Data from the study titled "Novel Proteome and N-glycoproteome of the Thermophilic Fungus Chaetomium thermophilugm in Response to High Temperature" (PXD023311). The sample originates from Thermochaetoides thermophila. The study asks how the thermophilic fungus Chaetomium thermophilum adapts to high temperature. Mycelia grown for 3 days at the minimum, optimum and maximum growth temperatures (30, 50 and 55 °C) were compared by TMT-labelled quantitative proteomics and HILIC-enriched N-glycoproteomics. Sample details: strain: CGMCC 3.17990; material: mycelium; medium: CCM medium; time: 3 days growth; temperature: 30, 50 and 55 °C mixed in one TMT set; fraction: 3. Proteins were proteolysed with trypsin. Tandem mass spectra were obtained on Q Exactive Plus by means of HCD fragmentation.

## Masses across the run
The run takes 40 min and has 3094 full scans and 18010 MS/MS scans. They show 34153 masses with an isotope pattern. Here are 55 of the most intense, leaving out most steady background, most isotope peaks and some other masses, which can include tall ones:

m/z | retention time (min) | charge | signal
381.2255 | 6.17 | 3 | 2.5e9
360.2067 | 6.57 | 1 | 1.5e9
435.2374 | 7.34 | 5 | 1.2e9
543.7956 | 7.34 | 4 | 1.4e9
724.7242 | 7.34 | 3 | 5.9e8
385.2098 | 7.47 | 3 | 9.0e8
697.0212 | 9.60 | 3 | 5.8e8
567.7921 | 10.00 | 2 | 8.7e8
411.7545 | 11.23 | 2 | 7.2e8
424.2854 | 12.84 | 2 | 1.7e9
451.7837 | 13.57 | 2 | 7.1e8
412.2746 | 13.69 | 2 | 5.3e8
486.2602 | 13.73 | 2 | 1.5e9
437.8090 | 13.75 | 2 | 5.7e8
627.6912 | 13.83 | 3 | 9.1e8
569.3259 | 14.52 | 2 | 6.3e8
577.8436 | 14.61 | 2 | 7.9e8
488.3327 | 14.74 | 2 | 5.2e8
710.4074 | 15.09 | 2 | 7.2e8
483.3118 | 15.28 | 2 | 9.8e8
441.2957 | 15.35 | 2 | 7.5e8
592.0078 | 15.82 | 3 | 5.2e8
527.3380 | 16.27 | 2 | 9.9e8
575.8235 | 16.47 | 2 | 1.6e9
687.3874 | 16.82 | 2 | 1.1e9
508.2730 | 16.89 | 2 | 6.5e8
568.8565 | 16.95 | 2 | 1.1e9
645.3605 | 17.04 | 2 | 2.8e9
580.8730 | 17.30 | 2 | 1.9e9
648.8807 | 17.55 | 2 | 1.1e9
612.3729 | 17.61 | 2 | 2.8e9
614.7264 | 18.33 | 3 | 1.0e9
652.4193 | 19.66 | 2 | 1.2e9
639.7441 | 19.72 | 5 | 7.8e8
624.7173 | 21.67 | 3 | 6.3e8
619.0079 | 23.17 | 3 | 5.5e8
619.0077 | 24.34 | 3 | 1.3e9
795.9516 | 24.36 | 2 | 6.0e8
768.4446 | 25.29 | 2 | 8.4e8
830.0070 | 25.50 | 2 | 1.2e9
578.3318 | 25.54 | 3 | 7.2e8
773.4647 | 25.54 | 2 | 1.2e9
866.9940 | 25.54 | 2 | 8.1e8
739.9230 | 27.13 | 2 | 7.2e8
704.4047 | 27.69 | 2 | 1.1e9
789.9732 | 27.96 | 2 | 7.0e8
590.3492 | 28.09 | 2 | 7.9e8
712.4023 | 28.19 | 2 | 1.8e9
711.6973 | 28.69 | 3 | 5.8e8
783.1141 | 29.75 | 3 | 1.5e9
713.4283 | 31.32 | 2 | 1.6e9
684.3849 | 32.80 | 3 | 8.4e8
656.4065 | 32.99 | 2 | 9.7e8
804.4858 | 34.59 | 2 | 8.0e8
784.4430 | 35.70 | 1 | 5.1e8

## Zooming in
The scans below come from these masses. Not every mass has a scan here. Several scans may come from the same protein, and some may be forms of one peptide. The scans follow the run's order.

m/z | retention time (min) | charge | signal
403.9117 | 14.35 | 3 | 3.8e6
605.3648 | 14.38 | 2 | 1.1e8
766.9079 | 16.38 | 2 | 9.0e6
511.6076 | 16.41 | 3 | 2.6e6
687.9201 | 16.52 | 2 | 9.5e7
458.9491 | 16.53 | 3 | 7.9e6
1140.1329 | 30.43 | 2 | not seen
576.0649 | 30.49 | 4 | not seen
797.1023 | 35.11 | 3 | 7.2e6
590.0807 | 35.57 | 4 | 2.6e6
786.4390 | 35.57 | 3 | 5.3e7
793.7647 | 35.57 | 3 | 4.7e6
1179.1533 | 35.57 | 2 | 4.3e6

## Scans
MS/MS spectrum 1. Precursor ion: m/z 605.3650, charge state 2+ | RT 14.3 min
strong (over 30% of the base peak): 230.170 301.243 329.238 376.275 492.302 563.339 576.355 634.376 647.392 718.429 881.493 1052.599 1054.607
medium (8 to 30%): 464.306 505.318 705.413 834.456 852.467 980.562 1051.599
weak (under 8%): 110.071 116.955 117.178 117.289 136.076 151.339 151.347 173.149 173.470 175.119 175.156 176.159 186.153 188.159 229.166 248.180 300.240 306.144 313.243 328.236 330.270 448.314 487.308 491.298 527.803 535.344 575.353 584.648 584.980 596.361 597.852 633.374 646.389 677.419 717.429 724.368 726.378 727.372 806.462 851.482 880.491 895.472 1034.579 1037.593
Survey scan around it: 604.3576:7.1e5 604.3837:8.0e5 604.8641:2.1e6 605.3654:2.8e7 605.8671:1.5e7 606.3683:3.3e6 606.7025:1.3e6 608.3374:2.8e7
Candidate sequences: {"(tmt)-VYAAAEK(tmt)": 0.99}
From: Uncharacterized protein (CTHT_0029880, G0S8H3, Chaetomium thermophilum)
Peaks accounted for:
mz,ion
136.08,Y immonium
230.17,whole tag
301.24,a1+
306.14,int(YAA)
329.24,b1+
376.28,y1+
464.31,a2+
487.31,y2-H2O+
492.30,b2+
505.32,y2+
535.34,a3+
563.34,b3+
576.36,y3+
596.36,precursor-H2O++
634.38,b4+
647.39,y4+
677.42,a5+
705.41,b5+
718.43,y5+
806.46,a6+
834.46,b6+
881.49,y6+

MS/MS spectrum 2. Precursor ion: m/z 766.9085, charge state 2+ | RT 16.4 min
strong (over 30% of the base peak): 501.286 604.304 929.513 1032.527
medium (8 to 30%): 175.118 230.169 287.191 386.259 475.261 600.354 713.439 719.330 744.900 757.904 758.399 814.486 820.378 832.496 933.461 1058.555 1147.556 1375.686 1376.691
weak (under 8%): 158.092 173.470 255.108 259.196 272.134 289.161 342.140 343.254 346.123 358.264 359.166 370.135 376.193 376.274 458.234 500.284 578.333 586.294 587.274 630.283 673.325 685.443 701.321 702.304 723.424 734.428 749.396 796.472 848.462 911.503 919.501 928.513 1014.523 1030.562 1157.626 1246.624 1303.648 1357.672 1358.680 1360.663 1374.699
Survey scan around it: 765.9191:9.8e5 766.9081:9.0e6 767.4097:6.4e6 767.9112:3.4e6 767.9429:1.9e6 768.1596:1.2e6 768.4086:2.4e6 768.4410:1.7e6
Candidate sequences: {"(tmt)-GVDVITN(deam)EVSNR": 0.99}
From: Uncharacterized protein (CTHT_0029880, G0S8H3, Chaetomium thermophilum)
Peaks accounted for:
mz,ion
158.09,y1-NH3+
175.12,y1+
230.17,whole tag
259.20,a1+
272.13,y2-NH3+
287.19,b1+
289.16,y2+
346.12,int(TN(deam)E)
358.26,a2+
359.17,y3-NH3+
376.19,y3+
386.26,b2+
458.23,y4-NH3+
475.26,y4+
501.29,b3+
586.29,y5-H2O+
587.27,y5-NH3+
600.35,b4+
604.30,y5+
685.44,a5+
701.32,y6-H2O+
702.30,y6-NH3+
713.44,b5+
719.33,y6+
757.90,precursor-H2O++
758.40,precursor-NH3++
796.47,b6-H2O+
814.49,b6+
820.38,y7+
911.50,b7-H2O+
929.51,b7+
933.46,y8+
1014.52,y9-H2O+
1030.56,a8+
1032.53,y9+
1058.56,b8+
1147.56,y10+
1157.63,b9+
1246.62,y11+

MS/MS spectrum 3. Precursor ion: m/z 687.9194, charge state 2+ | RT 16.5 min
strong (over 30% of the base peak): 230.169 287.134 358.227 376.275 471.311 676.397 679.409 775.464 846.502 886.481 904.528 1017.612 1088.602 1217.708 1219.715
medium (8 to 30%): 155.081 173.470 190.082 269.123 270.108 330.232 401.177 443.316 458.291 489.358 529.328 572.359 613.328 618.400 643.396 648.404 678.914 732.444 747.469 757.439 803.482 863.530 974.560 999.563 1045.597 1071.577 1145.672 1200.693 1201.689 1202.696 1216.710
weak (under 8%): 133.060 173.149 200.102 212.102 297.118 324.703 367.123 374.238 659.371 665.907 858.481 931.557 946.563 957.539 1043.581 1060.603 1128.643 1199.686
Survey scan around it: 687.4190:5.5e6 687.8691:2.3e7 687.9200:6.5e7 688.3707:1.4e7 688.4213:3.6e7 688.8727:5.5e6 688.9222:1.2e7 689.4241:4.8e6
Candidate sequences: {"(tmt)-QITANEIK(tmt)": 0.99}
From: Uncharacterized protein (CTHT_0029880, G0S8H3, Chaetomium thermophilum)
Peaks accounted for:
mz,ion
230.17,whole tag
269.12,int(TAN-H2O)
287.13,int(TAN)
330.23,a1+
358.23,b1+
376.28,y1+
443.32,a2+
471.31,b2+
489.36,y2+
572.36,b3+
618.40,y3+
643.40,b4+
678.91,precursor-H2O++
679.41,precursor-NH3++
732.44,y4+
757.44,b5+
803.48,y5+
858.48,a6+
886.48,b6+
904.53,y6+
999.56,b7+
1017.61,y7+

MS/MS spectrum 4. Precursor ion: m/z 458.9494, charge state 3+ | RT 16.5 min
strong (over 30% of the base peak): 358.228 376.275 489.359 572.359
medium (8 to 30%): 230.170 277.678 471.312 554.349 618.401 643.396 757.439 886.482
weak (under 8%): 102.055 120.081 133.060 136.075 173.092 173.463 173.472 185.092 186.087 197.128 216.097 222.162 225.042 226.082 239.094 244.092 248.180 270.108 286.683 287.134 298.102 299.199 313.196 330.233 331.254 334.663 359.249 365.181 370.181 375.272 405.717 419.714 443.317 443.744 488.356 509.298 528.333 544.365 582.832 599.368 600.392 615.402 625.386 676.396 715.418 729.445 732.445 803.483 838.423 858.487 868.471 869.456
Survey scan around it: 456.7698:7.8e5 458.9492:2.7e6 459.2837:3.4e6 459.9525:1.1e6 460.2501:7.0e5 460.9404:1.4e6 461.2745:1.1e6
The same neutral mass as scan 3, in a different charge state and at about the same time. The peaks in common include scan 3's b4+, b5+, b6+, y1+, y2+, y3+, y4+ and y5+.
Candidate sequences: {"(tmt)-QITANEIK(tmt)": 0.99}
From: Uncharacterized protein (CTHT_0029880, G0S8H3, Chaetomium thermophilum)
Peaks accounted for:
mz,ion
102.06,E immonium
173.09,int(TA)
186.09,int(AN)
216.10,int(NE-CO)
226.08,int(NE-H2O)
230.17,whole tag
244.09,int(NE)
287.13,int(TAN)
330.23,a1+
358.23,b1+
359.25,y1-NH3+
376.28,y1+
443.32,a2+
471.31,b2+
489.36,y2+
544.37,a3+
554.35,b3-H2O+
572.36,b3+
600.39,y3-H2O+
615.40,a4+
618.40,y3+
625.39,b4-H2O+
643.40,b4+
715.42,y4-NH3+
729.45,a5+
732.45,y4+
757.44,b5+
803.48,y5+
858.49,a6+
868.47,b6-H2O+
869.46,b6-NH3+
886.48,b6+

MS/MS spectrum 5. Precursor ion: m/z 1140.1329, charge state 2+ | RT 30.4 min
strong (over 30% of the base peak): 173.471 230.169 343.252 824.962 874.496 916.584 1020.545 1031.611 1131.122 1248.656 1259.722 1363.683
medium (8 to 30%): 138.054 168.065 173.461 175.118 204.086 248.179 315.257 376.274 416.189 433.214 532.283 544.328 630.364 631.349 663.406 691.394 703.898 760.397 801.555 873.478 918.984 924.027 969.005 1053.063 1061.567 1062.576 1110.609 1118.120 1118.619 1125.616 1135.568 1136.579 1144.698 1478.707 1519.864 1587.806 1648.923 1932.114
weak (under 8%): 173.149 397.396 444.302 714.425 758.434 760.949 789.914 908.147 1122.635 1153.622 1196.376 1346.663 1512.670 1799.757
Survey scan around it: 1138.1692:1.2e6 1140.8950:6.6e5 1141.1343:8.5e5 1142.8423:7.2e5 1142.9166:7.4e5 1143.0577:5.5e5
Candidate sequences: {"(tmt)-LTK(tmt)DDIDFIEVVGGGSR": 0.99}
From: Uncharacterized protein (CTHT_0029880, G0S8H3, Chaetomium thermophilum)
Peaks accounted for:
mz,ion
175.12,y1+
230.17,whole tag
315.26,a1+
343.25,b1+
416.19,y5-NH3+
433.21,y5+
444.30,b2+
532.28,y6+
631.35,y7+
703.90,b8++
760.40,y8+
801.56,b3+
824.96,b10++
873.48,y9+
874.50,b11++
916.58,b4+
924.03,b12++
969.01,y16++
1020.55,y10+
1031.61,b5+
1131.12,precursor-H2O++
1135.57,y11+
1136.58,y11+ 13C
1144.70,b6+
1248.66,y12+
1259.72,b7+
1346.66,y13-NH3+
1363.68,y13+
1478.71,y14+
1519.86,b9+
1648.92,b10+

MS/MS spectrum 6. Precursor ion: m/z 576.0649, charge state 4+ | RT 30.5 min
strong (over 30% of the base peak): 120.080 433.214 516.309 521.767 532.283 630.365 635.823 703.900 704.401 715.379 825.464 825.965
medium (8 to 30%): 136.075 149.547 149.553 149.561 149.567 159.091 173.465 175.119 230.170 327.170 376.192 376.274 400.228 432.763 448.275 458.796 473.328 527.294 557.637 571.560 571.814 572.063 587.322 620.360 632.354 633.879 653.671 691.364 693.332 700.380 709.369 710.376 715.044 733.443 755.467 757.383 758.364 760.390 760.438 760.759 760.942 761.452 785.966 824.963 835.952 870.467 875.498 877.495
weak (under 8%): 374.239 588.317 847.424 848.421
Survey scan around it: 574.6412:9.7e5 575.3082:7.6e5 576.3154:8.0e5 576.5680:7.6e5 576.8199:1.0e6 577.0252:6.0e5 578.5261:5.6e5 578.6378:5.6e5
Against scan 5, this peptide measures about 21.98 Da heavier. The peaks in common include scan 5's b8++, y1+, y5+ and y6+. Moved by the same mass, divided by the ion's charge: that scan's b10++ to 835.95.
Candidate sequences: {"(tmt)-LTK(tmt)DDIDFIEVVGGGSR plus a sodium ion in place of a proton (+21.982 Da), site not determined": 0.90}
From: Uncharacterized protein (CTHT_0029880, G0S8H3, Chaetomium thermophilum)
Peaks accounted for:
mz,ion
120.08,F immonium
175.12,y1+
230.17,whole tag
376.19,y4+
433.21,y5+
458.80,b4++
516.31,b5++
521.77,y10++
532.28,y6+
571.56,precursor-H2O++++
571.81,precursor-NH3++++
572.06,precursor-NH3++++ 13C
588.32,int(K(tmt)DD)
630.37,b7++
635.82,y12++
653.67,y16+++
693.33,y13++
703.90,b8++
704.40,b8++ 13C
760.44,b9++
760.94,b9++ 13C
835.95,b10++

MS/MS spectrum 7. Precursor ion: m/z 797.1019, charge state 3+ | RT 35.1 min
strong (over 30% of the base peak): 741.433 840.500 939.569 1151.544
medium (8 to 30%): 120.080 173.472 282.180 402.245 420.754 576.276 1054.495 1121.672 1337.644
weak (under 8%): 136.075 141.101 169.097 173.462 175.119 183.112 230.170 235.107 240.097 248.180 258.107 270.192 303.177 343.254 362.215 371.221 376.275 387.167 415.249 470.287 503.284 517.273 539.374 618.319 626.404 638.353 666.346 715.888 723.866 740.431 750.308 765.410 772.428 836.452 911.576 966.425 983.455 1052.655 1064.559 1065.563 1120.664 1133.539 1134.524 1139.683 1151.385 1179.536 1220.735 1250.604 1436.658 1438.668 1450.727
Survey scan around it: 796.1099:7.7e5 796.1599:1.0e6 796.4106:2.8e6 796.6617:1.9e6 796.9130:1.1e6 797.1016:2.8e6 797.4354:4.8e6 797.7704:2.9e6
Candidate sequences: {"(tmt)-LPVSDVVISVPAW(diox)FTDVQR": 0.85}
From: Uncharacterized protein (CTHT_0029880, G0S8H3, Chaetomium thermophilum)
Peaks accounted for:
mz,ion
120.08,F immonium
141.10,int(PA-CO)
169.10,int(PA)
175.12,y1+
230.17,whole tag
303.18,y2+
343.25,b1+
387.17,int(PAW(diox))
402.25,y3+
517.27,y4+
539.37,b3+
576.28,y9++
618.32,y5+
626.40,b4+
741.43,b5+
750.31,int(PAW(diox)FTD)
840.50,b6+
911.58,a7+
939.57,b7+
966.43,y7-NH3+
983.46,y7+
1052.66,b8+
1054.50,y8+
1121.67,b9-H2O+
1133.54,y9-H2O+
1134.52,y9-NH3+
1139.68,b9+
1151.54,y9+
1220.74,b10-H2O+
1250.60,y10+
1337.64,y11+
1450.73,y12+

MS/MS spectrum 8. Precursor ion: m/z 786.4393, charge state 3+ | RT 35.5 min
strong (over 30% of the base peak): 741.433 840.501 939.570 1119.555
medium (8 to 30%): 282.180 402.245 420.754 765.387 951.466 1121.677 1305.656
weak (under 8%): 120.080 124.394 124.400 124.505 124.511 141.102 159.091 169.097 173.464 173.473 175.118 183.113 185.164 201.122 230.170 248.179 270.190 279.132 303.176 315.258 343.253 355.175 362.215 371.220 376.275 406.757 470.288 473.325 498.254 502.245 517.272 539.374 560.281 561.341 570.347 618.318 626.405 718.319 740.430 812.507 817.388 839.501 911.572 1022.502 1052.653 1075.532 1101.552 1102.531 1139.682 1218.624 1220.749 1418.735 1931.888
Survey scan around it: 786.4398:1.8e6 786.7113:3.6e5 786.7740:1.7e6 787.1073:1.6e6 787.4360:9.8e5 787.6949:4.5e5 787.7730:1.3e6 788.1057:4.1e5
Against scan 7, this peptide measures about 31.99 Da lighter. The peaks in common include scan 7's b7+, b8+, b9+, y1+, y2+, y3+, y4+ and y5+. Moved by the same mass, divided by the ion's charge: scan 7's y7+ to 951.47, y8+ to 1022.50, y9+ to 1119.56, y9++ to 560.28, y10+ to 1218.62.
Candidate sequences: {"(tmt)-LPVSDVVISVPAWFTDVQR": 0.99}
From: Uncharacterized protein (CTHT_0029880, G0S8H3, Chaetomium thermophilum)
Peaks accounted for:
mz,ion
120.08,F immonium
141.10,int(PA-CO)
159.09,W immonium
169.10,int(PA)
175.12,y1+
183.11,int(IS-H2O)
201.12,int(IS)
230.17,whole tag
303.18,y2+
315.26,a1+
343.25,b1+
355.18,int(PAW)
402.25,y3+
498.25,int(PVSDV)
502.25,int(PAWF)
517.27,y4+
539.37,b3+
560.28,y9++
618.32,y5+
626.41,b4+
718.32,int(PAWFTD)
741.43,b5+
765.39,y6+
812.51,a6+
840.50,b6+
911.57,a7+
939.57,b7+
951.47,y7+
1022.50,y8+
1052.65,b8+
1101.55,y9-H2O+
1102.53,y9-NH3+
1119.56,y9+
1121.68,b9-H2O+
1139.68,b9+
1218.62,y10+
1220.75,b10-H2O+
1305.66,y11+
1418.74,y12+

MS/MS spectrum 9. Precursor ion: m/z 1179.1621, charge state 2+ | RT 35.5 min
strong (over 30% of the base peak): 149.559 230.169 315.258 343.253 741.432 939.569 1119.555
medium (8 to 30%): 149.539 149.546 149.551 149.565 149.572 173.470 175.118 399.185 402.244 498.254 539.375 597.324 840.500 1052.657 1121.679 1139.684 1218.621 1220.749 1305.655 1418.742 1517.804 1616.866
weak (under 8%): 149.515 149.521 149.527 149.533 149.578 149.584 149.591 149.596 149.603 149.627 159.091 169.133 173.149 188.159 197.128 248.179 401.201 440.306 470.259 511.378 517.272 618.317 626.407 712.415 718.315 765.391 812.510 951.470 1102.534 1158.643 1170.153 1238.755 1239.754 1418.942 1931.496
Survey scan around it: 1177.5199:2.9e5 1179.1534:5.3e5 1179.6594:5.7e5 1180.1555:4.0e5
The same neutral mass as scan 8, at another charge and at about the same time. The peaks in common include that scan's y4+, y5+, y6+, y7+, y9+, y10+, y11+ and y12+.
Candidate sequences: {"(tmt)-LPVSDVVISVPAWFTDVQR": 0.90}
From: Uncharacterized protein (CTHT_0029880, G0S8H3, Chaetomium thermophilum)
Peaks accounted for:
mz,ion
159.09,W immonium
169.13,int(PV-CO)
175.12,y1+
197.13,int(PV)
230.17,whole tag
315.26,a1+
343.25,b1+
399.19,int(PVSD)
401.20,int(VSDV)
402.24,y3+
440.31,b2+
498.25,int(PVSDV)
511.38,a3+
517.27,y4+
539.38,b3+
597.32,int(PVSDVV)
618.32,y5+
626.41,b4+
718.32,int(PAWFTD)
741.43,b5+
765.39,y6+
812.51,a6+
840.50,b6+
939.57,b7+
951.47,y7+
1052.66,b8+
1102.53,y9-NH3+
1119.56,y9+
1121.68,b9-H2O+
1139.68,b9+
1170.15,precursor-H2O++
1218.62,y10+
1220.75,b10-H2O+
1238.76,b10+
1239.75,b10+ 13C
1305.66,y11+
1418.74,y12+
1517.80,y13+
1616.87,y14+

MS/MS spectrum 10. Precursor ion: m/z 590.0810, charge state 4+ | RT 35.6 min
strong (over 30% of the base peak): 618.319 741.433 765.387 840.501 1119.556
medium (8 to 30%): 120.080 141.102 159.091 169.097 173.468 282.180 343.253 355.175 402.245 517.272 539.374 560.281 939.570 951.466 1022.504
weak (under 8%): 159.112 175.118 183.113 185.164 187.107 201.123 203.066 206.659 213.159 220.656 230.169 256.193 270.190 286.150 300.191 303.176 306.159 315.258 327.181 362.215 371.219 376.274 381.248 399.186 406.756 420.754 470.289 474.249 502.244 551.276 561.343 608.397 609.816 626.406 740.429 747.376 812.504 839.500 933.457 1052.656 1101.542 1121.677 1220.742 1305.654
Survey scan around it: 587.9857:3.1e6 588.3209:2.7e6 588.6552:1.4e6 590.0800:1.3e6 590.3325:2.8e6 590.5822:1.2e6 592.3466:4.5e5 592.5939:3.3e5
Same neutral mass as scan 8, in a different charge state and at about the same time. The peaks in common include scan 8's y4+, y5+, y6+, y7+, y8+, y9+, y9++ and y11+.
Candidate sequences: {"(tmt)-LPVSDVVISVPAWFTDVQR": 0.99}
From: Uncharacterized protein (CTHT_0029880, G0S8H3, Chaetomium thermophilum)
Peaks accounted for:
mz,ion
120.08,F immonium
141.10,int(PA-CO)
159.09,W immonium
159.11,int(VS-CO)
169.10,int(PA)
175.12,y1+
183.11,int(IS-H2O)
185.16,int(VI-CO)
187.11,int(VS)
201.12,int(IS)
203.07,int(SD)
213.16,int(VI)
230.17,whole tag
282.18,int(VIS-H2O)
286.15,y2-NH3+
300.19,int(VIS)
303.18,y2+
315.26,a1+
343.25,b1+
355.18,int(PAW)
399.19,int(PVSD)
402.25,y3+
502.24,int(PAWF)
517.27,y4+
539.37,b3+
551.28,y9-H2O++
560.28,y9++
608.40,b4-H2O+
609.82,y10++
618.32,y5+
626.41,b4+
741.43,b5+
747.38,y6-H2O+
765.39,y6+
812.50,a6+
840.50,b6+
933.46,y7-H2O+
939.57,b7+
951.47,y7+
1022.50,y8+
1052.66,b8+
1101.54,y9-H2O+
1119.56,y9+
1121.68,b9-H2O+
1220.74,b10-H2O+
1305.65,y11+

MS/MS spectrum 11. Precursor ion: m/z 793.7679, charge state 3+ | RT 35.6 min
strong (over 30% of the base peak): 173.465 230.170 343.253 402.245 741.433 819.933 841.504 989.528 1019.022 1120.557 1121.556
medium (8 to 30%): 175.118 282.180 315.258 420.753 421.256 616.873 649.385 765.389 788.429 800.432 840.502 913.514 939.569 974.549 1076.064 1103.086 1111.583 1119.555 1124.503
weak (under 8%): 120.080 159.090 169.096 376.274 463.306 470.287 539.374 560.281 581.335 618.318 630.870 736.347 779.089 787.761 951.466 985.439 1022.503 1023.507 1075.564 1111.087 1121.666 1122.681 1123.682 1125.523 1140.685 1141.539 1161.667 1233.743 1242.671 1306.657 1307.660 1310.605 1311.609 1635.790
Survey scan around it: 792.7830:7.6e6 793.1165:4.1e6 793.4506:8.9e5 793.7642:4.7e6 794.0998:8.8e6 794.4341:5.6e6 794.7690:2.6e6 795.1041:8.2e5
Candidate sequences: none found

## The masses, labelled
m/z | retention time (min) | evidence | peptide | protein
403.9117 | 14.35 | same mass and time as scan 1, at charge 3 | (tmt)-VYAAAEK(tmt) | Uncharacterized protein (G0S8H3)
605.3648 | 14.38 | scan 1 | (tmt)-VYAAAEK(tmt) | Uncharacterized protein (G0S8H3)
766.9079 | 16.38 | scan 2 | (tmt)-GVDVITN(deam)EVSNR | Uncharacterized protein (G0S8H3)
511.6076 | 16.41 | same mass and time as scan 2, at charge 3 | (tmt)-GVDVITN(deam)EVSNR | Uncharacterized protein (G0S8H3)
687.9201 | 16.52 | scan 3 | (tmt)-QITANEIK(tmt) | Uncharacterized protein (G0S8H3)
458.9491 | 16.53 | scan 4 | (tmt)-QITANEIK(tmt) | Uncharacterized protein (G0S8H3)
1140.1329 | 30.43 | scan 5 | (tmt)-LTK(tmt)DDIDFIEVVGGGSR | Uncharacterized protein (G0S8H3)
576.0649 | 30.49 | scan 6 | (tmt)-LTK(tmt)DDIDFIEVVGGGSR with a sodium ion in place of a proton (+21.982 Da); the site is not settled | Uncharacterized protein (G0S8H3)
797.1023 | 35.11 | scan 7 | (tmt)-LPVSDVVISVPAW(diox)FTDVQR | Uncharacterized protein (G0S8H3)
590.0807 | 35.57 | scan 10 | (tmt)-LPVSDVVISVPAWFTDVQR | Uncharacterized protein (G0S8H3)
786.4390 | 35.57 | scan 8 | (tmt)-LPVSDVVISVPAWFTDVQR | Uncharacterized protein (G0S8H3)
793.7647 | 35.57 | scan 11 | unlabelled | -
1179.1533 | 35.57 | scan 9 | (tmt)-LPVSDVVISVPAWFTDVQR | Uncharacterized protein (G0S8H3)

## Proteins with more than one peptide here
- Scans 1, 2, 3, 4, 5, 6, 7, 8, 9 and 10: 5 peptides of Uncharacterized protein (CTHT_0029880, G0S8H3, Chaetomium thermophilum). These scans cover residues 22-33, 126-152, 265-271 and 328-344 of its 757 residues.